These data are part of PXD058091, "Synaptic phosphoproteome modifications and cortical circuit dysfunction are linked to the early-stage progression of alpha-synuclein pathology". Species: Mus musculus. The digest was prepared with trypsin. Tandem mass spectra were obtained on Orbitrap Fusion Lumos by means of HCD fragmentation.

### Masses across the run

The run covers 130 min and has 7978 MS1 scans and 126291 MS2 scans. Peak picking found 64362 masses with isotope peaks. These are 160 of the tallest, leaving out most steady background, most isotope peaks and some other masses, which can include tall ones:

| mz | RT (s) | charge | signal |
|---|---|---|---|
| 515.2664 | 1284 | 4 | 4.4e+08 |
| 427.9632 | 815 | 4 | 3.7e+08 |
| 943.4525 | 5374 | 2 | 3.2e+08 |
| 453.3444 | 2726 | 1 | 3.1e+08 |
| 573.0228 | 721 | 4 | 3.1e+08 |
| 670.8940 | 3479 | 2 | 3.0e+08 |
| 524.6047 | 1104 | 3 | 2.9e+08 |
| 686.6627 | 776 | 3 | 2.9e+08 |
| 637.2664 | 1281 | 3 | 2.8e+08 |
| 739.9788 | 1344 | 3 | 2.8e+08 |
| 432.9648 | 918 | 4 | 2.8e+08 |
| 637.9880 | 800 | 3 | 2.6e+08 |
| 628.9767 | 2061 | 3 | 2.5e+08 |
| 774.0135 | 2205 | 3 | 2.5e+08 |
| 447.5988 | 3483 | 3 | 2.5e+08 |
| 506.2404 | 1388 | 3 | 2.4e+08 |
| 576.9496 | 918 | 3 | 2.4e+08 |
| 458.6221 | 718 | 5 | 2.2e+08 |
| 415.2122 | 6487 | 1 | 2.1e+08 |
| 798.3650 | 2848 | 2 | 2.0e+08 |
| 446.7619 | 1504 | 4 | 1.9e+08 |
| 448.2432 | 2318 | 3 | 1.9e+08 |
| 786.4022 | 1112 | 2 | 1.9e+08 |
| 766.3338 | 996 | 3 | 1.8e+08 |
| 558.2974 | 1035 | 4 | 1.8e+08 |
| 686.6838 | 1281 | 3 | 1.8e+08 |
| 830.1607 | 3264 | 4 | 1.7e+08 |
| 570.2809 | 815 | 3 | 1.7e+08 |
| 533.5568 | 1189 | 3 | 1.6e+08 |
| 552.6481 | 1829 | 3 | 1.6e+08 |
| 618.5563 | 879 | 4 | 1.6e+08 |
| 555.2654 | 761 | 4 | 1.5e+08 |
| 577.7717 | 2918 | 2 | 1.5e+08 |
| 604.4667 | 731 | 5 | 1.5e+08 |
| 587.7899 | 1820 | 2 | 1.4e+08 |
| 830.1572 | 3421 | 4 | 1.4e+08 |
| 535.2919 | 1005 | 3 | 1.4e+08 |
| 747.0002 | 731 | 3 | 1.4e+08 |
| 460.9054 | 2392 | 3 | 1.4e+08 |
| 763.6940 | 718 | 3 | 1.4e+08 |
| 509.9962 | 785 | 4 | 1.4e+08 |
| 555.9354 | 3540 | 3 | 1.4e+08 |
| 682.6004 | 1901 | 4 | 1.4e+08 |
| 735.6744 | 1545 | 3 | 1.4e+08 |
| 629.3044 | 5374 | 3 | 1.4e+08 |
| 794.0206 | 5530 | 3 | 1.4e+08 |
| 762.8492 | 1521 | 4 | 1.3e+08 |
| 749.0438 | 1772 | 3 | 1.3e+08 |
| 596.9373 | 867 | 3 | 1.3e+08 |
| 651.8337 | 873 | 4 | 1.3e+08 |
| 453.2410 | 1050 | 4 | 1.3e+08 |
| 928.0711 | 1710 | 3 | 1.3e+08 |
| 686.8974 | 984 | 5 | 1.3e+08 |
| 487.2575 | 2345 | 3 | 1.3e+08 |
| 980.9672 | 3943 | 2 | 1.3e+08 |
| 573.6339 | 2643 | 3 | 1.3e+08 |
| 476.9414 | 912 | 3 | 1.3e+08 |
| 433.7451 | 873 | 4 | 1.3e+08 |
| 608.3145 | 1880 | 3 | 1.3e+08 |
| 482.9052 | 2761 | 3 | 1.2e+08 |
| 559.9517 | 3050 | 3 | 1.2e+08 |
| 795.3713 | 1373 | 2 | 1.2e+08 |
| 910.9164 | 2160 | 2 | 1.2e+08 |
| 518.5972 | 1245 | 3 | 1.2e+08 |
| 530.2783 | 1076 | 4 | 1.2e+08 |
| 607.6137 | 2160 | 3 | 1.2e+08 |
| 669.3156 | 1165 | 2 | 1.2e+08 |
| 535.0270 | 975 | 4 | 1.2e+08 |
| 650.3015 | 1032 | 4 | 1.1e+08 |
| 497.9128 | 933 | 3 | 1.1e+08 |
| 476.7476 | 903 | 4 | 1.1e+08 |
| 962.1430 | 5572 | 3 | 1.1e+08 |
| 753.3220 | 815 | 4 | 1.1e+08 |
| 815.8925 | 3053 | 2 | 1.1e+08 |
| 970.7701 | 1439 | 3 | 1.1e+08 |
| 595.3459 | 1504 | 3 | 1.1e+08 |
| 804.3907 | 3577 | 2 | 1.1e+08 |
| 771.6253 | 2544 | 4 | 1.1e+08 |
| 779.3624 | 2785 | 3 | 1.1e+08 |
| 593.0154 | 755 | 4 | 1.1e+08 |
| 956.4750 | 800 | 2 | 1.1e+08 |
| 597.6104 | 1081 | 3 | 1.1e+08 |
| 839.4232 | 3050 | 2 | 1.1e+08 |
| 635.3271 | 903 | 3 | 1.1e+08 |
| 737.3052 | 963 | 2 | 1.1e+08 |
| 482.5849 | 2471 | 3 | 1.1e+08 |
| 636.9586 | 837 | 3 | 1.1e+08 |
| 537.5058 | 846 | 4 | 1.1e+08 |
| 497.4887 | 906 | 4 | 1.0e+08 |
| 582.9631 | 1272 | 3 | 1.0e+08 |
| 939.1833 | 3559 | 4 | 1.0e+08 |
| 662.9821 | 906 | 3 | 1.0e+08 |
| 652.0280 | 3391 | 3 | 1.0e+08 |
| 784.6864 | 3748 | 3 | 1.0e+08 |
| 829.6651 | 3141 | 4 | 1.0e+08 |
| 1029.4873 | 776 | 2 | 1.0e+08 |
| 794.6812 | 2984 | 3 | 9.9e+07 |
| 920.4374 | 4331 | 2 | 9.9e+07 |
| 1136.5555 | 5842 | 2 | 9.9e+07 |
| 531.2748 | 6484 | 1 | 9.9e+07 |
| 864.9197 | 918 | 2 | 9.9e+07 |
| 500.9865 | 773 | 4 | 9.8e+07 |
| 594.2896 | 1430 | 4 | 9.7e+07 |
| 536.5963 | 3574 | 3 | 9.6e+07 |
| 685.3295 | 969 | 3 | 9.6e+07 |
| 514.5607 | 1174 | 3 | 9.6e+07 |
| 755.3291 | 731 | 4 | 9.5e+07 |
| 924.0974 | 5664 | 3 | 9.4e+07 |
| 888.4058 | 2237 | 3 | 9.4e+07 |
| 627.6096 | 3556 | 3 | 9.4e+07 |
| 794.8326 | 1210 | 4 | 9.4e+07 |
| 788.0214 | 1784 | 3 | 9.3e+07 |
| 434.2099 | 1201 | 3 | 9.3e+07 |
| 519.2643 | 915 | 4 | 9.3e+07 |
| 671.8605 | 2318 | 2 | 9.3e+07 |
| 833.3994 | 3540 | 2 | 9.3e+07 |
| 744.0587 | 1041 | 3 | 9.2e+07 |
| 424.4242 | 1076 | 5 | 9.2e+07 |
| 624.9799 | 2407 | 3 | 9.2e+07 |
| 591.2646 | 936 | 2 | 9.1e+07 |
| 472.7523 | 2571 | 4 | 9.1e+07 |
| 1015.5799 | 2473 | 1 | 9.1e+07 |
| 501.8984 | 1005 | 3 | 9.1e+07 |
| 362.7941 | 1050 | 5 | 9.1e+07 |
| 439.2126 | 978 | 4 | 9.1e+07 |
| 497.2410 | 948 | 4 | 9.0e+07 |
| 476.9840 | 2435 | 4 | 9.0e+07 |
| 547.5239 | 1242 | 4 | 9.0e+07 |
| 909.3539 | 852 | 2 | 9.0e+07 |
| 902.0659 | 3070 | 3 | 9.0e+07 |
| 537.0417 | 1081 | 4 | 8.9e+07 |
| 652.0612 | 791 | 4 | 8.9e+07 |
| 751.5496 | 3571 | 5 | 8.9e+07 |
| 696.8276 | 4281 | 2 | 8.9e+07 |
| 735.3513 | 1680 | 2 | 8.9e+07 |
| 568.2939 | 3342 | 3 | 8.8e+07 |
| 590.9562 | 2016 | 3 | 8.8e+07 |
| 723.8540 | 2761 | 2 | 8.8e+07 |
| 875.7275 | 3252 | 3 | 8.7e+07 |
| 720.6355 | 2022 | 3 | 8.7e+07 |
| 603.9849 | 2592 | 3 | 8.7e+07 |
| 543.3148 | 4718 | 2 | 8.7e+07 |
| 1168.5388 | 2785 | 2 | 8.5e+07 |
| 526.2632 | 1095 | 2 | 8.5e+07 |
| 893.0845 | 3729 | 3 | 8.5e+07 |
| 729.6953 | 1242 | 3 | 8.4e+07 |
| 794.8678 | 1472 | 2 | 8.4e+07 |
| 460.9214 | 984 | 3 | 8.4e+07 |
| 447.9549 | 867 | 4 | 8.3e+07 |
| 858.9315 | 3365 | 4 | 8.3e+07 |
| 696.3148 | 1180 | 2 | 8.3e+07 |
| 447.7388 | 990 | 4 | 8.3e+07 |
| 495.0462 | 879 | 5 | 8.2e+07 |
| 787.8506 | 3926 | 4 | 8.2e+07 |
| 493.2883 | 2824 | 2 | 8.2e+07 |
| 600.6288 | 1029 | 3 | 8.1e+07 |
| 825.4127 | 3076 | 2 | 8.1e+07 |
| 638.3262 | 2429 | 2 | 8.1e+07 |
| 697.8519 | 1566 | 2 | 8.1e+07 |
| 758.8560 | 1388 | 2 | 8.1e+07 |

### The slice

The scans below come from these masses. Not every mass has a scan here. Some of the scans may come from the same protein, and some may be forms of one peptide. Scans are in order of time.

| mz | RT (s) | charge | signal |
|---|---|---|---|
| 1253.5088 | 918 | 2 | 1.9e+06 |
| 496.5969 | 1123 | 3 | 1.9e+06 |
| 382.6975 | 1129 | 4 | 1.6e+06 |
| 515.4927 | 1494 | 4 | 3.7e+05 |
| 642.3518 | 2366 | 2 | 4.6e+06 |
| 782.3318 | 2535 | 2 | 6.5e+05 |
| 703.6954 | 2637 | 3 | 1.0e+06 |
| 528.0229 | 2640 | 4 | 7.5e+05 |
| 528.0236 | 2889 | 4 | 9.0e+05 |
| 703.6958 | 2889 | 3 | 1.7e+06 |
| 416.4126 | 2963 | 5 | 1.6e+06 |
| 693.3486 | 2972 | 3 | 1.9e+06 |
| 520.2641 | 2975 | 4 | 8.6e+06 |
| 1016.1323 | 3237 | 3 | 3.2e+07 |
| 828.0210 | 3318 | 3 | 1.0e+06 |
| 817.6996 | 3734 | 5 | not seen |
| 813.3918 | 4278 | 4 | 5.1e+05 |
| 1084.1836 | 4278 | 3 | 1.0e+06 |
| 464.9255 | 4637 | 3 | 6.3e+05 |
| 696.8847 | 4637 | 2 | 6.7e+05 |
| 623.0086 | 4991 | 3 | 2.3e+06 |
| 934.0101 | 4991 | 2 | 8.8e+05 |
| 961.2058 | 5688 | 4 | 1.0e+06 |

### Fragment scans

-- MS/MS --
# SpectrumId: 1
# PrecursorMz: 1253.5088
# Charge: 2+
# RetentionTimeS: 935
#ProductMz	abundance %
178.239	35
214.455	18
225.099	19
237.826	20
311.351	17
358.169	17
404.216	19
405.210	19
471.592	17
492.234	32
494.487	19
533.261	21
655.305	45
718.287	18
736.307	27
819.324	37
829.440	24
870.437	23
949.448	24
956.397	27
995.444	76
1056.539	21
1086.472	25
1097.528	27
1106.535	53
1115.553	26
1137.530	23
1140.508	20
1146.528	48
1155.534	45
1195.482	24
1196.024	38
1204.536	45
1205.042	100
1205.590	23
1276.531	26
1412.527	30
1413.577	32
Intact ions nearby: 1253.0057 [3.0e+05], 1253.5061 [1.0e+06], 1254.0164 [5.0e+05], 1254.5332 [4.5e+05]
Candidate peptides: unassigned

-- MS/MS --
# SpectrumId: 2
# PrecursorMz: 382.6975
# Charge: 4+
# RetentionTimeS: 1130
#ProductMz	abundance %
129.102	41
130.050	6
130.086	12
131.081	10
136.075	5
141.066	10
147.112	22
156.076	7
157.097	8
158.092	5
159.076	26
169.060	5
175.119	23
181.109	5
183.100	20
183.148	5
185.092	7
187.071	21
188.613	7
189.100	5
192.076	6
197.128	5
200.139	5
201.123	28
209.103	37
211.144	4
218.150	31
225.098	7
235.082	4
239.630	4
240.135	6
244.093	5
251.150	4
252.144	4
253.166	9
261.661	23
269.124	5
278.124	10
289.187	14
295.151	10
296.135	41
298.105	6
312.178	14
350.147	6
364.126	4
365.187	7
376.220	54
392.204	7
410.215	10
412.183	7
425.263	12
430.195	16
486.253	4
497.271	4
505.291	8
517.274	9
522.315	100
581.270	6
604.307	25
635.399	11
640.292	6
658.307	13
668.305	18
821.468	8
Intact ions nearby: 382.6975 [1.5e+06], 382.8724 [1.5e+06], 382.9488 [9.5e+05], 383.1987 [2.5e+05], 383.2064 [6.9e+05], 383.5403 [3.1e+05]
Candidate peptides:
  AHSPQGEGEIPLHR 99%
Protein: SH3 and multiple ankyrin repeat domains protein 3 (Shank3, Q4ACU6)
Ions assigned:
158.092: y1-NH3+
175.119: y1+
181.109: a2+
209.103: b2+
244.093: int(GEG)
261.661: y4++
278.124: b3-H2O+
295.151: y2-NH3+
296.135: b3+
312.178: y2+
412.183: int(PQGE)
425.263: y3+
486.253: y13+++
505.291: y4-NH3+
522.315: y4+
635.399: y5+
821.468: y7+

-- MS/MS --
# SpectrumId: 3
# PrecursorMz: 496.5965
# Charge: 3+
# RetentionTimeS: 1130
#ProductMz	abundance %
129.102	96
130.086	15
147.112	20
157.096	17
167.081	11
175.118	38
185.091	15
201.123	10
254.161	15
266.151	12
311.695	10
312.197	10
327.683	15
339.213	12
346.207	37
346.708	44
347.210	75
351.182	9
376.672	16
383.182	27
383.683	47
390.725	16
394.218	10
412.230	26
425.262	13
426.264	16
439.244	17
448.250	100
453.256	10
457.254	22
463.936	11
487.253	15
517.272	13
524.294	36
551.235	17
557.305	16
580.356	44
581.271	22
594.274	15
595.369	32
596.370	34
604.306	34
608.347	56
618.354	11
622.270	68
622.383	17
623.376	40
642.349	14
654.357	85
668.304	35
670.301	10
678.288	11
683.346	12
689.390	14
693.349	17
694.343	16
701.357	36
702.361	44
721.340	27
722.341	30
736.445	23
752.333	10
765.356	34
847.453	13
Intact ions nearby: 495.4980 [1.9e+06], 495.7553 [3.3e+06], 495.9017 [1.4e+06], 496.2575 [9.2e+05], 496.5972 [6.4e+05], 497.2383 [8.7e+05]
Candidate peptides:
  RAPSPVKPAS(ph)LER 90%
Protein: SH3 and multiple ankyrin repeat domains protein 3 (Shank3, Q4ACU6)
Ions assigned:
175.118: y1+
327.683: y6-H3PO4++
376.672: y6++
394.218: b4-H2O+
412.230: b4+
463.936: parent-H3PO4+++
557.305: y5-H3PO4+
580.356: a6+
608.347: b6+
654.357: y6-H3PO4+
736.445: b7+
752.333: y6+

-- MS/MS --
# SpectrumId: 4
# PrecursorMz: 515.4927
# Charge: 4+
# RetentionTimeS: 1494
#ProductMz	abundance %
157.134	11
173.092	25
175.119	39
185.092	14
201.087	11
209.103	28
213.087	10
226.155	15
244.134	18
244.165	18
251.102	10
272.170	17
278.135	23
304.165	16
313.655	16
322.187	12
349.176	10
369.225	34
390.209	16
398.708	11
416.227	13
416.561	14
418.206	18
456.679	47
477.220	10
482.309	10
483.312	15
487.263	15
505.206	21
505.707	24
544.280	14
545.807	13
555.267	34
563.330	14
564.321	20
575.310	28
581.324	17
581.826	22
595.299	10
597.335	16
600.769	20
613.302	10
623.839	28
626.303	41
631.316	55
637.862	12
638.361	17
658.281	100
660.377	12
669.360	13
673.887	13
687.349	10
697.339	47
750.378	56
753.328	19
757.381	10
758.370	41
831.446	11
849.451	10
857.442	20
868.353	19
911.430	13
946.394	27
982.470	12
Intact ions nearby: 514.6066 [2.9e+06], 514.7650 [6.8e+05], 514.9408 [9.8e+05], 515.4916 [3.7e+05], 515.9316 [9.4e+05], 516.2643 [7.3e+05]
Candidate peptides:
  DRDRDGELENDISGPSAGR 90%
Protein: SH3 and multiple ankyrin repeat domains protein 3 (Shank3, Q4ACU6)
Ions assigned:
175.119: y1+
244.134: y5++
390.209: y4+
487.263: y5+
544.280: y6+
600.769: b10++
613.302: y7-H2O+
631.316: y7+
658.281: b5+
Apparently also in the isolation window: HALLEADVAAHQDR, charge 3, m/z 515.93; its peaks: b2+ 209.103, b3+ 322.187, y3+ 418.206, y4+ 555.267, y5+ 626.303, y6+ 697.339, b7+ 750.378, b8+ 849.451, y8+ 911.430, y9+ 982.470

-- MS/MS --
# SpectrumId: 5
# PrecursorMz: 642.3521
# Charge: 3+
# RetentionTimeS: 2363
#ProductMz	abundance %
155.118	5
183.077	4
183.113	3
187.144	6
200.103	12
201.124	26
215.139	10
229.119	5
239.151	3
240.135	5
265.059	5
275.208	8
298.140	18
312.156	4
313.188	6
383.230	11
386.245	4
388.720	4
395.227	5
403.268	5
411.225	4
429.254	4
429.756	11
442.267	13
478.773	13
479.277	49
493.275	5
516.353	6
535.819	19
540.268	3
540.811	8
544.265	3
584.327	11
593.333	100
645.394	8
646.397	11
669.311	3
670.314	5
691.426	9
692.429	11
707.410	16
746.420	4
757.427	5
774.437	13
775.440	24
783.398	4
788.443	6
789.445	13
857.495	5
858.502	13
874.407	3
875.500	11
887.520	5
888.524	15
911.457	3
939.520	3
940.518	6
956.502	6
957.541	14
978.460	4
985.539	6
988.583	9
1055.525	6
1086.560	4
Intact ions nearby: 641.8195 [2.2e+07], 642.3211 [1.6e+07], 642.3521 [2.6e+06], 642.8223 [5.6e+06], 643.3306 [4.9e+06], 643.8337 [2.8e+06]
Candidate peptides: unassigned

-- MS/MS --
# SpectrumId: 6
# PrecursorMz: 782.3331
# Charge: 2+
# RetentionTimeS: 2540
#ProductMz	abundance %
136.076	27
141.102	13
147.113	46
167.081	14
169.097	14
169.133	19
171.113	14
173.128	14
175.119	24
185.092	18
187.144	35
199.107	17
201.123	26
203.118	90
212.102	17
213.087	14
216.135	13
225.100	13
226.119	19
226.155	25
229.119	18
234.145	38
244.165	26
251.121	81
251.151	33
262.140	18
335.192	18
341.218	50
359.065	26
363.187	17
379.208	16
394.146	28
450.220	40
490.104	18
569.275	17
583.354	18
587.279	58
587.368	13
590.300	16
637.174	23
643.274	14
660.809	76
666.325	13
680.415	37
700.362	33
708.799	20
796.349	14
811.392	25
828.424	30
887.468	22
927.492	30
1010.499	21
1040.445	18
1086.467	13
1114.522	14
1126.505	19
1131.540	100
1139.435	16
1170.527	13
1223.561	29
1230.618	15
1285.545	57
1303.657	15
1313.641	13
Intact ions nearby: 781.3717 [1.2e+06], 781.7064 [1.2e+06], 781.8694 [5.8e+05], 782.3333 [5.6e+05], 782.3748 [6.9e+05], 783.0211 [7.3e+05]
Candidate peptides:
  FMDY(ph)VQLHSTDK 99%
Protein: SH3 and multiple ankyrin repeat domains protein 3 (Shank3, Q4ACU6)
Ions assigned:
136.076: imm. Y
147.113: y1+
251.121: a2+
262.140: y2+
341.218: int(VQL)
363.187: y3+
379.208: int(QLH)
394.146: b3+
450.220: y4+
490.104: int(MDY(ph))
569.275: y5-H2O+
587.279: y5+
637.174: b4+
643.274: y10++
700.362: y6+
708.799: y11++
811.392: y7-NH3+
828.424: y7+
927.492: y8+
1170.527: y9+
1285.545: y10+
Apparently also in the isolation window: RIGIFGQDEDVTSK, charge 2, m/z 782.90; its peaks: y2+ 234.145, y3+ 335.192, b5+ 587.368, b10+ 1131.540, b11+ 1230.618

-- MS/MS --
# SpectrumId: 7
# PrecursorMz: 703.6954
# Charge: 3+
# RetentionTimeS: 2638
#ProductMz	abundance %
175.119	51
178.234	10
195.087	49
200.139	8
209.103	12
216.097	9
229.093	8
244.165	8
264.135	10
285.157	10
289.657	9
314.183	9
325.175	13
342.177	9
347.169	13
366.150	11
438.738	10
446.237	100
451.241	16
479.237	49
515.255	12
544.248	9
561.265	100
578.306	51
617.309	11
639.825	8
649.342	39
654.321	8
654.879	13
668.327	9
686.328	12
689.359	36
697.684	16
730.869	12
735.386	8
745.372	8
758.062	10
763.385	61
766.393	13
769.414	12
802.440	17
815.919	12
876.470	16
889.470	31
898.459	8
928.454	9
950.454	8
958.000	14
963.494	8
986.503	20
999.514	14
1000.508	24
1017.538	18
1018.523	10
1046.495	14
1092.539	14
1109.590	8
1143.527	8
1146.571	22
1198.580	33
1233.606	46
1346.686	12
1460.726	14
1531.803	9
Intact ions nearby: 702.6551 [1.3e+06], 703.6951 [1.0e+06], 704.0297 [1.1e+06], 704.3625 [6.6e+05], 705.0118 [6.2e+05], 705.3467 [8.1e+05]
Candidate peptides:
  HGGGGIVANLSEQSLKDGVDR 99%
Protein: Protein phosphatase 1 regulatory subunit 7 (Ppp1r7, Q3UM45)
Ions assigned:
175.119: y1+
195.087: b2+
216.097: int(QS)
229.093: int(GGGG)
285.157: int(VAN)
289.657: b7++
325.175: b8++
366.150: b5+
438.738: b10++
446.237: y4+
451.241: a6+
479.237: b6+
561.265: y5+
578.306: b7+
617.309: y11++
649.342: b8+
654.321: b14++
689.359: y6+
697.684: parent-H2O+++
730.869: y13++
735.386: a9+
745.372: b9-H2O+
763.385: b9+
766.393: y14++
802.440: y7+
815.919: y15++
876.470: b10+
889.470: y8+
958.000: y19++
963.494: b11+
986.503: y20++
999.514: y9-H2O+
1000.508: y9-NH3+
1017.538: y9+
1092.539: b12+
1146.571: y10+
1233.606: y11+
1346.686: y12+
1460.726: y13+
1531.803: b16-NH3+

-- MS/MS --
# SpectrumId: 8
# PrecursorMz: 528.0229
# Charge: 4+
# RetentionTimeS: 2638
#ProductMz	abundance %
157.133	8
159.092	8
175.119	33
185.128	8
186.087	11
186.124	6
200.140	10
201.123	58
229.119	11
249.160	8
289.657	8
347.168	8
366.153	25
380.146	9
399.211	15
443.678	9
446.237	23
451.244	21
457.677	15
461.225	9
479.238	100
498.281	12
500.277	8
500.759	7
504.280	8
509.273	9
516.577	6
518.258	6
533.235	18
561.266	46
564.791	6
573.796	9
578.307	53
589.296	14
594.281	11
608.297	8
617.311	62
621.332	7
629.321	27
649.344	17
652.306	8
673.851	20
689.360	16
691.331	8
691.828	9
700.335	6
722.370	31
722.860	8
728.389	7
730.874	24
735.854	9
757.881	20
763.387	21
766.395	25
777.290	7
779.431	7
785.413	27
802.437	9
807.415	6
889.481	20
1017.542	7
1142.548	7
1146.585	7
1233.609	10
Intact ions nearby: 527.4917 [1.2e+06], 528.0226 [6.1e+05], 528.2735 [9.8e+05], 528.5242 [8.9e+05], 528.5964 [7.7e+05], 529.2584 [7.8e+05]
Same neutral mass as scan 7, at another charge and at about the same time. The peaks in common include that scan's y6+, y8+, y9+, y10+, y11+, y11++, y13++ and y14++.
Candidate peptides:
  HGGGGIVANLSEQSLKDGVDR 99%
Protein: Protein phosphatase 1 regulatory subunit 7 (Ppp1r7, Q3UM45)
Ions assigned:
175.119: y1+
186.087: int(AN)
201.123: int(LS)
289.657: b7++
366.153: b5+
446.237: y4+
451.244: a6+
461.225: b6-H2O+
479.238: b6+
500.759: y9-NH3++
509.273: y9++
561.266: y5+
564.791: y10-H2O++
573.796: y10++
578.307: b7+
617.311: y11++
649.344: b8+
673.851: y12++
689.360: y6+
730.874: y13++
757.881: y14-NH3++
763.387: b9+
766.395: y14++
785.413: y7-NH3+
807.415: y15-NH3++
889.481: y8+
1017.542: y9+
1146.585: y10+
1233.609: y11+

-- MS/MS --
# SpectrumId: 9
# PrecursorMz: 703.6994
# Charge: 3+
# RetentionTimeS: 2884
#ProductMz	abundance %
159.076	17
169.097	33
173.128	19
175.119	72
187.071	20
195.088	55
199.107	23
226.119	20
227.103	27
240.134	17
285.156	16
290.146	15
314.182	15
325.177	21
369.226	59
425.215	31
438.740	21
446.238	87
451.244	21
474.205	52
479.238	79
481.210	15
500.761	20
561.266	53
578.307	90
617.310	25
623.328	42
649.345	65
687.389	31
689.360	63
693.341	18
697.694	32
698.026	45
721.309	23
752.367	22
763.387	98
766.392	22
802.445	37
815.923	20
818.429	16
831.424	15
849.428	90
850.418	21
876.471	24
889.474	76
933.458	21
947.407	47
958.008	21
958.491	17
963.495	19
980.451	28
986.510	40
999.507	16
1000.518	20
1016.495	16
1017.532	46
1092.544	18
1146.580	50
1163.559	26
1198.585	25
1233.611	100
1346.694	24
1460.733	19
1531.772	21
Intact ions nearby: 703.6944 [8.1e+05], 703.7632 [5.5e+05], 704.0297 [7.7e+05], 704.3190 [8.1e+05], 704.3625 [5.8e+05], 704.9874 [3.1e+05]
Same precursor as scan 7, but 4 min later. Shared peaks include scan 7's y11+, y11++, y12+, y13+, y14++, y15++, y19++ and y20++.
Candidate peptides:
  HGGGGIVANLSEQSLKDGVDR 90%
Protein: Protein phosphatase 1 regulatory subunit 7 (Ppp1r7, Q3UM45)
Ions assigned:
175.119: y1+
195.088: b2+
285.156: int(VAN)
290.146: y2+
325.177: b8++
438.740: b10++
446.238: y4+
451.244: a6+
479.238: b6+
500.761: y9-NH3++
561.266: y5+
578.307: b7+
617.310: y11++
649.345: b8+
689.360: y6+
697.694: parent-H2O+++
698.026: parent-NH3+++
763.387: b9+
766.392: y14++
802.445: y7+
815.923: y15++
876.471: b10+
889.474: y8+
958.008: y19++
986.510: y20++
1000.518: y9-NH3+
1017.532: y9+
1092.544: b12+
1146.580: y10+
1233.611: y11+
1346.694: y12+
1460.733: y13+
1531.772: y14+

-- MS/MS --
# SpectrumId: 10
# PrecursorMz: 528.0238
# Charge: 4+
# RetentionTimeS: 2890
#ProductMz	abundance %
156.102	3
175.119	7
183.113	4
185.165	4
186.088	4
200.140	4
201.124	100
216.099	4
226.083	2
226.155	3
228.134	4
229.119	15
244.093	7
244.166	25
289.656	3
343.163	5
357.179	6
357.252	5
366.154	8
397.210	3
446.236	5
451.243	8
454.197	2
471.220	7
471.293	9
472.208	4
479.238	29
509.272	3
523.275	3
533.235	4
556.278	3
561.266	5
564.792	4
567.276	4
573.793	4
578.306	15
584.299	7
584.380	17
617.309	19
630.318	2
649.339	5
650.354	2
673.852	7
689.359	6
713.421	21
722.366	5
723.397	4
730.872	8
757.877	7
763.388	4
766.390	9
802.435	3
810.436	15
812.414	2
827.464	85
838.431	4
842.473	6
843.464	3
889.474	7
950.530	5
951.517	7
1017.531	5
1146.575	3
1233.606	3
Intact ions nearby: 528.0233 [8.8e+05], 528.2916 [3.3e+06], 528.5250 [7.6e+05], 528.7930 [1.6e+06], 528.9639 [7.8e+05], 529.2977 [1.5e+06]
Same neutral mass as scan 7, in a different charge state, but 4 min later. Shared peaks include scan 7's y7+, y8+, y9+, y10+, y11+, y11++, y13++ and y14++.
Candidate peptides:
  HGGGGIVANLSEQSLKDGVDR 99%
Protein: Protein phosphatase 1 regulatory subunit 7 (Ppp1r7, Q3UM45)
Ions assigned:
175.119: y1+
228.134: int(GGI)
289.656: b7++
366.154: b5+
446.236: y4+
451.243: a6+
479.238: b6+
509.272: y9++
561.266: y5+
564.792: y10-H2O++
573.793: y10++
578.306: b7+
617.309: y11++
649.339: b8+
673.852: y12++
689.359: y6+
722.366: y13-NH3++
730.872: y13++
757.877: y14-NH3++
763.388: b9+
766.390: y14++
802.435: y7+
889.474: y8+
1017.531: y9+
1146.575: y10+
1233.606: y11+
Apparently also in the isolation window: DINELNLPK, charge 2, m/z 528.29; its peaks: b2+ 229.119, y2+ 244.166, b3+ 343.163, y3+ 357.252, y4+ 471.293, b4+ 472.208, y5+ 584.380, y6+ 713.421, b7+ 812.414, y7+ 827.464

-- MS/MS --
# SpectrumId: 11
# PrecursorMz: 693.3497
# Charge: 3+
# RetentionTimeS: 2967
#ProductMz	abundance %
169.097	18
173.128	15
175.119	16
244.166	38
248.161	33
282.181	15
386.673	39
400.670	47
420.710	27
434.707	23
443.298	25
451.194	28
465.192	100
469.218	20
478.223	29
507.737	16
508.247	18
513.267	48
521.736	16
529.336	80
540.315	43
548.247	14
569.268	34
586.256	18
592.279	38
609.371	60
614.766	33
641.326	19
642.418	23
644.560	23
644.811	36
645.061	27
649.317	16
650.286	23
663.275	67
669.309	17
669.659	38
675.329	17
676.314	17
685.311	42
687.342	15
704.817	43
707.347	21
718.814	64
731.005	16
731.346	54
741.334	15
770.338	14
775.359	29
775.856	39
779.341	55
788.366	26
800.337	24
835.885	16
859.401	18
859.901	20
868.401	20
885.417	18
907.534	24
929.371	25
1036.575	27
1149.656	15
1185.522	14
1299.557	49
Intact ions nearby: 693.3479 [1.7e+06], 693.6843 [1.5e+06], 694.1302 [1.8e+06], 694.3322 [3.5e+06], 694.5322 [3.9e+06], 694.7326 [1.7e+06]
Candidate peptides:
  DRFEDHEIEGAHLPALTK 99%
Protein: SH3 and multiple ankyrin repeat domains protein 3 (Shank3, Q4ACU6)
Ions assigned:
248.161: y2+
282.181: int(LPA)
400.670: b6++
465.192: b7++
521.736: b8++
529.336: y5+
548.247: b4+
586.256: b9++
614.766: b10++
642.418: y6+
650.286: b11++
663.275: b5+
687.342: parent-H2O+++
718.814: b12++
775.359: b13++
775.856: b13++ isotope
800.337: b6+
859.401: b15++
859.901: b15++ isotope
907.534: y9+
929.371: b7+
1036.575: y10+
1149.656: y11+
1299.557: b11+

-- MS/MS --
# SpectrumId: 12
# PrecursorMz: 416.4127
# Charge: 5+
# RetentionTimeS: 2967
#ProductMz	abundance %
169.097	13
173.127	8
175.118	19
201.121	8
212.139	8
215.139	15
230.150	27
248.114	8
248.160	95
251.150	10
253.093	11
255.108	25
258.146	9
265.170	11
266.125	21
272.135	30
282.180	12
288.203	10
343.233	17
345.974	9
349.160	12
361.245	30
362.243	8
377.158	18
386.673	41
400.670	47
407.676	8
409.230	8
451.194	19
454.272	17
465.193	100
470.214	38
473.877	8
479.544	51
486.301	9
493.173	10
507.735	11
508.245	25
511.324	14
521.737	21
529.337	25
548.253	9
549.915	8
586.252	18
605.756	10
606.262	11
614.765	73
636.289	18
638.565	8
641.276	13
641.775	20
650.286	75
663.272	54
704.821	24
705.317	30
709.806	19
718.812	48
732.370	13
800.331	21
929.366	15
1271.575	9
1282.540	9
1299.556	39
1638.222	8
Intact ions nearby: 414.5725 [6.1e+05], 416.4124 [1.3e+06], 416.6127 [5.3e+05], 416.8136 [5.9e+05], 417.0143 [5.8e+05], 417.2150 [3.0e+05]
Same neutral mass as scan 11, at another charge and at about the same time. Recurring here: that scan's b8++, b9++, b10++, b11+, b11++, b12++, y2+ and y5+.
Candidate peptides:
  DRFEDHEIEGAHLPALTK 99%
Protein: SH3 and multiple ankyrin repeat domains protein 3 (Shank3, Q4ACU6)
Ions assigned:
169.097: int(PA)
215.139: int(LT)
230.150: y2-H2O+
248.160: y2+
251.150: int(HL)
253.093: int(DH)
255.108: b2-NH3+
265.170: y5++
266.125: int(GAH)
272.135: b2+
282.180: int(LPA)
343.233: y3-H2O+
361.245: y3+
400.670: b6++
454.272: y9++
465.193: b7++
479.544: b12+++
511.324: y5-H2O+
521.737: b8++
529.337: y5+
586.252: b9++
605.756: b10-H2O++
606.262: b10-H2O++ isotope
614.765: b10++
641.276: b11-H2O++
641.775: b11-NH3++
650.286: b11++
663.272: b5+
709.806: b12-H2O++
718.812: b12++
800.331: b6+
929.366: b7+
1282.540: b11-NH3+
1299.556: b11+

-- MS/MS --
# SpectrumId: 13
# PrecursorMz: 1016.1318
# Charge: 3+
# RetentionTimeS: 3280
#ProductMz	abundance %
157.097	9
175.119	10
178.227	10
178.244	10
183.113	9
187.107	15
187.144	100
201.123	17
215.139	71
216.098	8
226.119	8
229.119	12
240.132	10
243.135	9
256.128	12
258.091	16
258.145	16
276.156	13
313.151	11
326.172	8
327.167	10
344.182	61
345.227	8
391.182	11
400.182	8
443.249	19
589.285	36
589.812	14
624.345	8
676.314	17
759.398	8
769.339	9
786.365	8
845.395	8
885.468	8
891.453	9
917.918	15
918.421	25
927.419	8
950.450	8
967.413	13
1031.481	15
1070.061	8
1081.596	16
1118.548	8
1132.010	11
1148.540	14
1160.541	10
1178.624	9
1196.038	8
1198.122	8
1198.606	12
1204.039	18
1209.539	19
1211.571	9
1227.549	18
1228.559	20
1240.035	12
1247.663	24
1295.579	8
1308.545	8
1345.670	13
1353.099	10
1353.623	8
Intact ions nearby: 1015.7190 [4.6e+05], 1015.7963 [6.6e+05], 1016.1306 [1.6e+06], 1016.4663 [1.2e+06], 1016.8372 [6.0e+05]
Candidate peptides:
  DVAGPQSESDLEESGPAAEWSGDGSGSLRR 60%
Protein: Kinesin light chain (Klc2, Q91YS4), if the peptide is right
Ions assigned:
175.119: y1+
187.107: a2+
258.145: a3+
589.285: y11++
845.395: y17++
1132.010: y22++
1160.541: y11-NH3+
1240.035: y24++

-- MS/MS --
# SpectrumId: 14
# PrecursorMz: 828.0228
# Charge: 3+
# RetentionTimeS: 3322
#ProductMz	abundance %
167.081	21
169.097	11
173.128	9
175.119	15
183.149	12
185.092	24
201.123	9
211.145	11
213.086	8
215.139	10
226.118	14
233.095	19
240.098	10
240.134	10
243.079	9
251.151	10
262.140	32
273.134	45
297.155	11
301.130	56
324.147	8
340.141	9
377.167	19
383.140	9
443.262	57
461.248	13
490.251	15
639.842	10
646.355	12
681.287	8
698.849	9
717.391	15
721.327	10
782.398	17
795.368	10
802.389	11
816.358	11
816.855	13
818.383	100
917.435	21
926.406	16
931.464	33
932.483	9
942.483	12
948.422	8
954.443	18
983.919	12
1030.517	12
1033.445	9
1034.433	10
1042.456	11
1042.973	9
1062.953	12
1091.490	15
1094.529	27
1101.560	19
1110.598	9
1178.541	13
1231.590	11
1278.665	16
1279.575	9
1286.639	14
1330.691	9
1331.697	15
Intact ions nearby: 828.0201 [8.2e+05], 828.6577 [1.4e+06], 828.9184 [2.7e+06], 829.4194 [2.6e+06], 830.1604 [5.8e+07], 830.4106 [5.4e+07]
Candidate peptides:
  HYT(ph)VGSYDSLTSHSDYVIDDK 35%
  HYTVGSYDS(ph)LTSHSDYVIDDK 20%
  HYTVGS(ph)YDSLTSHSDYVIDDK 20%
  HYTVGSY(ph)DSLTSHSDYVIDDK 10%
Protein: SH3 and multiple ankyrin repeat domains protein 3 (Shank3, Q4ACU6)
Ions assigned, taking the likeliest candidate:
262.140: y2+
273.134: a2+
301.130: b2+
377.167: y3+
490.251: y4+
795.368: parent-H3PO4+++
816.855: b15-H3PO4++
954.443: y8+
1178.541: y10+
1279.575: y11+
Apparently also in the isolation window: LEQGQAIDDLMPAQK, charge 2, m/z 828.92; its peaks: y4+ 443.262, y8+ 917.435, y10+ 1101.560, y12+ 1286.639

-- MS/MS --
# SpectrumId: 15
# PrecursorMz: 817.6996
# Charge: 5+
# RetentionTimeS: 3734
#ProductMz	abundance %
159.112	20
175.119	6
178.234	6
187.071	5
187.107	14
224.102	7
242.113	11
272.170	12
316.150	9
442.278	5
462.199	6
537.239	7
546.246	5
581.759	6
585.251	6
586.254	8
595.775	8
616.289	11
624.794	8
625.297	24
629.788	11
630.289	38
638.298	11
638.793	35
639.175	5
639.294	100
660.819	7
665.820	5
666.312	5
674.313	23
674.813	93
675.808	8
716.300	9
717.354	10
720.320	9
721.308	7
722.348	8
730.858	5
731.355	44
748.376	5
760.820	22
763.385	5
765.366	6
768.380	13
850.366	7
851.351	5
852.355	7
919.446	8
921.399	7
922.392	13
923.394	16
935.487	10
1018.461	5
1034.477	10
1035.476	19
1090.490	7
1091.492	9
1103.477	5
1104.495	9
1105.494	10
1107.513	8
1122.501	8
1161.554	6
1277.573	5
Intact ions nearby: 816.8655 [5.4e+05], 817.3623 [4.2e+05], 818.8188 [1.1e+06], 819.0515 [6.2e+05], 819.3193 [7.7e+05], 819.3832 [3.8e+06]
Candidate peptides: none found

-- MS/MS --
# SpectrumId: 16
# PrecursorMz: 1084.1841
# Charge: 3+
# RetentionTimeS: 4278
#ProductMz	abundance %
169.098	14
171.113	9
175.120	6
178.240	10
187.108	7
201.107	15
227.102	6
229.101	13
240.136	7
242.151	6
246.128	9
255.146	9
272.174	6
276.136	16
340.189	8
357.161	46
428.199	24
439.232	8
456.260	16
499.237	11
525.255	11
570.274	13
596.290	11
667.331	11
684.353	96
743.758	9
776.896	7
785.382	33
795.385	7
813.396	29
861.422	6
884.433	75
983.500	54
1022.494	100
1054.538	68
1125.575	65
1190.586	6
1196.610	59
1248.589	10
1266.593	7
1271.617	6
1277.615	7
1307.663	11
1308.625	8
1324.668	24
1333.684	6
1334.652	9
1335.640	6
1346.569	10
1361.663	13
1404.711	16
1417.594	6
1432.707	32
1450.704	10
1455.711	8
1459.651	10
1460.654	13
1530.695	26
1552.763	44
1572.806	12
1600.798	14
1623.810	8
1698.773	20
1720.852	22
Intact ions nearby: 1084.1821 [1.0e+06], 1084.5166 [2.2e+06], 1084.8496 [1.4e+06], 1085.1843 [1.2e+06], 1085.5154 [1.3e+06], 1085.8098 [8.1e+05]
Candidate peptides:
  LGAEEERPGT(ph)PELAPAPMQAAAVAEPMPSPR 99%
Protein: SH3 and multiple ankyrin repeat domains protein 3 (Shank3, Q4ACU6)
Ions assigned:
169.098: int(AP)
171.113: b2+
175.120: y1+
201.107: int(PM-CO)
227.102: int(PE)
229.101: int(PM)
240.136: int(APA)
242.151: b3+
255.146: y2-NH3+
272.174: y2+
340.189: int(PEL)
357.161: int(PMQ)
428.199: int(APMQ)
439.232: y4-NH3+
456.260: y4+
499.237: int(PMQAA)
525.255: int(PAPMQ)
570.274: y5-NH3+
596.290: int(PAPMQA)
667.331: y6-NH3+
684.353: y6+
785.382: b7+
795.385: y7-H2O+
813.396: y7+
884.433: y8+
983.500: y9+
1022.494: b10-H3PO4+
1054.538: y10+
1125.575: y11+
1196.610: y12+
1248.589: b12-H3PO4+
1324.668: y13+
1346.569: b12+
1361.663: b13-H3PO4+
1432.707: b14-H3PO4+
1455.711: y14+
1459.651: b13+
1460.654: b13+ isotope
1530.695: b14+
1552.763: y15+
1600.798: b16-H3PO4+
1623.810: y16+
1698.773: b16+
1720.852: y17+

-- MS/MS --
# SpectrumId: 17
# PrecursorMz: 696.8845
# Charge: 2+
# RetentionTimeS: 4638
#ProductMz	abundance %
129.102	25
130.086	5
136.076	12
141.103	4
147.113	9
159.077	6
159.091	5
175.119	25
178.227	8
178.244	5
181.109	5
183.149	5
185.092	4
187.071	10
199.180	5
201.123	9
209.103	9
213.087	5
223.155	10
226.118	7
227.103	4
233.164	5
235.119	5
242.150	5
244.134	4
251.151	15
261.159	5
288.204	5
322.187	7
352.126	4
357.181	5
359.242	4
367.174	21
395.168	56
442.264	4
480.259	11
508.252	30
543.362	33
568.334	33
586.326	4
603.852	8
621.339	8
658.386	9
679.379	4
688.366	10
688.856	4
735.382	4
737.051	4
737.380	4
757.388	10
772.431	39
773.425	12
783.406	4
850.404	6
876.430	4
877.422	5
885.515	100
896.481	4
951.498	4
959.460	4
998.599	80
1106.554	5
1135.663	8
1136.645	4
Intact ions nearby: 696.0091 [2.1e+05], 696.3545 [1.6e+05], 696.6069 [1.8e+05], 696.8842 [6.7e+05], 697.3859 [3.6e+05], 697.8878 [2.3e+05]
Candidate peptides:
  DAAHLLNDALAIR 99%
Protein: Kinesin light chain (Klc2, Q91YS4)
Ions assigned:
159.077: a2+
175.119: y1+
181.109: int(AH-CO)
187.071: b2+
209.103: int(AH)
223.155: int(HL-CO)
251.151: int(HL)
288.204: y2+
322.187: int(AHL)
359.242: y3+
367.174: a4+
395.168: b4+
480.259: a5+
508.252: b5+
543.362: y5+
568.334: y10++
603.852: y11++
621.339: b6+
658.386: y6+
688.366: parent-NH3++
735.382: b7+
772.431: y7+
850.404: b8+
885.515: y8+
998.599: y9+
1135.663: y10+

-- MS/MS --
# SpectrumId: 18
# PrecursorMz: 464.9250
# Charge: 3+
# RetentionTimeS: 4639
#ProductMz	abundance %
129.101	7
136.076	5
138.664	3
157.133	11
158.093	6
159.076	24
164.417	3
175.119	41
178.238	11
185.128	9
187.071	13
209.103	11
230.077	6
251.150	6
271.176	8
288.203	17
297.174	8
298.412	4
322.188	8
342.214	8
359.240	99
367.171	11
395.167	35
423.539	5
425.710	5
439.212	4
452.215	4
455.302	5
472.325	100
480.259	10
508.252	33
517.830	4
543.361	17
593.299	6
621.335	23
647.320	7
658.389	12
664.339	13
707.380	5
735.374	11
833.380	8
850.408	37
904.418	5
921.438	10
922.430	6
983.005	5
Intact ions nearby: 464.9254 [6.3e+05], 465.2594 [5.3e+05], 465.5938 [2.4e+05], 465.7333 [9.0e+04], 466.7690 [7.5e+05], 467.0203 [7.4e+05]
Same neutral mass as scan 17, in a different charge state and at about the same time. Shared peaks include that scan's b6+, b7+, b8+, y1+, y2+, y3+, y5+ and y6+.
Candidate peptides:
  DAAHLLNDALAIR 99%
Protein: Kinesin light chain (Klc2, Q91YS4)
Ions assigned:
157.133: int(AL-CO)
158.093: y1-NH3+
159.076: a2+
175.119: y1+
185.128: int(AL)
187.071: b2+
209.103: int(AH)
230.077: int(ND)
251.150: int(HL)
271.176: y2-NH3+
288.203: y2+
322.188: int(AHL)
342.214: y3-NH3+
359.240: y3+
367.171: a4+
395.167: b4+
425.710: b8++
452.215: b9-H2O++
455.302: y4-NH3+
472.325: y4+
480.259: a5+
508.252: b5+
543.361: y5+
621.335: b6+
658.389: y6+
707.380: a7+
735.374: b7+
833.380: b8-NH3+
850.408: b8+
904.418: b9-NH3+
921.438: b9+

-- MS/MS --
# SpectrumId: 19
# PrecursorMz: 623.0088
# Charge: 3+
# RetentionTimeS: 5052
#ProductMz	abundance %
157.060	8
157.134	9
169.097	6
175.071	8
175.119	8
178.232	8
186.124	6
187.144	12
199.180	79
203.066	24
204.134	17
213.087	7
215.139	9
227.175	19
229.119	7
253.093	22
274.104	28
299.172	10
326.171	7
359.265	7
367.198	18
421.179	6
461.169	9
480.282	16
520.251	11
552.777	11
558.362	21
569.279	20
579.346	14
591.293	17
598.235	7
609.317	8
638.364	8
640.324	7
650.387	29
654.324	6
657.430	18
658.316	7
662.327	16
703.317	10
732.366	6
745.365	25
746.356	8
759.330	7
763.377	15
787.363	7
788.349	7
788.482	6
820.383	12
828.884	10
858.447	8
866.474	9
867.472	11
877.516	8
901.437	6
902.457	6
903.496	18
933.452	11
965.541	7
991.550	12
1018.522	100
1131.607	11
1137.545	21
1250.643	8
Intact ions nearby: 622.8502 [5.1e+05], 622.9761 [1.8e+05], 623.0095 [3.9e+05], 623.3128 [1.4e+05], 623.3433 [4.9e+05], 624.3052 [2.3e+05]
Candidate peptides:
  DHPAVAATLNNLAVLYGK 99%
Protein: Kinesin light chain (Klc2, Q91YS4) (or a close relative)
Ions assigned:
186.124: y2-H2O+
204.134: y2+
253.093: b2+
299.172: int(NLA)
367.198: y3+
421.179: b4+
480.282: y4+
520.251: b5+
552.777: b11++
579.346: y5+
591.293: b6+
609.317: b12++
650.387: y6+
662.327: b7+
745.365: b8-H2O+
763.377: b8+
858.447: b9-H2O+
877.516: y8+
991.550: y9+
Apparently also in the isolation window: LIDDMVAQVLK, charge 2, m/z 622.85; its peaks: b2+ 227.175, y3+ 359.265, y5+ 558.362, y6+ 657.430, y8+ 903.496, y9+ 1018.522, y10+ 1131.607

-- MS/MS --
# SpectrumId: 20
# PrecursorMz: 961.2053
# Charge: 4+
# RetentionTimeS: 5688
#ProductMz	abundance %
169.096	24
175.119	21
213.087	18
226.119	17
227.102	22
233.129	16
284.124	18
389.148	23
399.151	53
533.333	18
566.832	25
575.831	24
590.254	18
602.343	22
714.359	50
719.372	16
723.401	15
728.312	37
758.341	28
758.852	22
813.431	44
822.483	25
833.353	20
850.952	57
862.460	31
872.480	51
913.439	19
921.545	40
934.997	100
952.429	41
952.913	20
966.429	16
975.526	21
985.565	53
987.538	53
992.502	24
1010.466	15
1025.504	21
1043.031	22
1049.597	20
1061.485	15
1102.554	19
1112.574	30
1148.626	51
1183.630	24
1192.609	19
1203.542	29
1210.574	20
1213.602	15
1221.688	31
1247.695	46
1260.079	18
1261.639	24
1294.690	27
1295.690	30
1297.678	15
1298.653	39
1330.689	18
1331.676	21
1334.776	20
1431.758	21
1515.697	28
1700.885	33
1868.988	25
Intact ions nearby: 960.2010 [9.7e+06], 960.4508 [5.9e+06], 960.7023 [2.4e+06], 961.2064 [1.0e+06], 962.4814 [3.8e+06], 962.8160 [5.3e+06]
Candidate peptides:
  IMRPTDVPDQGLLC(cam)DLLWSDPDKDVQGWGENDR selected as M+1 80%
Protein: Serine/threonine-protein phosphatase PP1-alpha catalytic subunit (Ppp1ca, P62137), if the peptide is right
Ions assigned:
175.119: y1+
590.254: y5+
714.359: b6+
758.341: y13++
813.431: b7+
833.353: y7+
952.429: y16++
1025.504: b9+
1210.574: b11+
1515.697: y13+

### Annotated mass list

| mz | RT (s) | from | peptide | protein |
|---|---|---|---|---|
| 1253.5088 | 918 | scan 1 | unknown | - |
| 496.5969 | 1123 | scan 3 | RAPSPVKPAS(ph)LER | Shank3 |
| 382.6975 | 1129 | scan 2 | AHSPQGEGEIPLHR | Shank3 |
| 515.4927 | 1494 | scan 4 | DRDRDGELENDISGPSAGR | Shank3 |
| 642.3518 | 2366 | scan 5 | unknown | - |
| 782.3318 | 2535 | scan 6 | FMDY(ph)VQLHSTDK | Shank3 |
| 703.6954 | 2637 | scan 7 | HGGGGIVANLSEQSLKDGVDR | Ppp1r7 |
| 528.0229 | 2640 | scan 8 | HGGGGIVANLSEQSLKDGVDR | Ppp1r7 |
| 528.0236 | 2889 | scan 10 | HGGGGIVANLSEQSLKDGVDR | Ppp1r7 |
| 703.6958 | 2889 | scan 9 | HGGGGIVANLSEQSLKDGVDR | Ppp1r7 |
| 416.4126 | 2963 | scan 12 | DRFEDHEIEGAHLPALTK | Shank3 |
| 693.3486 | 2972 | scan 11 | DRFEDHEIEGAHLPALTK | Shank3 |
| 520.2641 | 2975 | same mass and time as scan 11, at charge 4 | DRFEDHEIEGAHLPALTK | Shank3 |
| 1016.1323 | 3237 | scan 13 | DVAGPQSESDLEESGPAAEWSGDGSGSLRR (uncertain) | Klc2, if the peptide is right |
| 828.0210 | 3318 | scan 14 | HYT(ph)VGSYDSLTSHSDYVIDDK (site uncertain) | Shank3 |
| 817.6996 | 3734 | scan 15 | unknown | - |
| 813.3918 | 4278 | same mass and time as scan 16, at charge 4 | LGAEEERPGT(ph)PELAPAPMQAAAVAEPMPSPR | Shank3 |
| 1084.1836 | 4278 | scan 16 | LGAEEERPGT(ph)PELAPAPMQAAAVAEPMPSPR | Shank3 |
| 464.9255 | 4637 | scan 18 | DAAHLLNDALAIR | Klc2 |
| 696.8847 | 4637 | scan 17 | DAAHLLNDALAIR | Klc2 |
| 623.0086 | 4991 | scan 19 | DHPAVAATLNNLAVLYGK | Klc2 (or a close relative) |
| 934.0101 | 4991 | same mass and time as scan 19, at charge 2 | DHPAVAATLNNLAVLYGK | Klc2 (or a close relative) |
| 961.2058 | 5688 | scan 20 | IMRPTDVPDQGLLC(cam)DLLWSDPDKDVQGWGENDR selected as M+1 (uncertain) | Ppp1ca, if the peptide is right |

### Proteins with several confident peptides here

- Scans 2, 3, 4, 6, 11, 12, 14 and 16: 7 peptides of SH3 and multiple ankyrin repeat domains protein 3 (Shank3, Q4ACU6). These scans cover residues 119-130, 409-427, 480-493, 549-569, 1225-1255, 1574-1586 and 1686-1703 of its 1730 residues.
- Scans 17, 18 and 19: 2 peptides of Kinesin light chain (Klc2, Q91YS4). These scans cover residues 258-270 and 277-294 of its 619 residues. 1 of the peptides could also come from a close relative. Scan 13 may belong here too.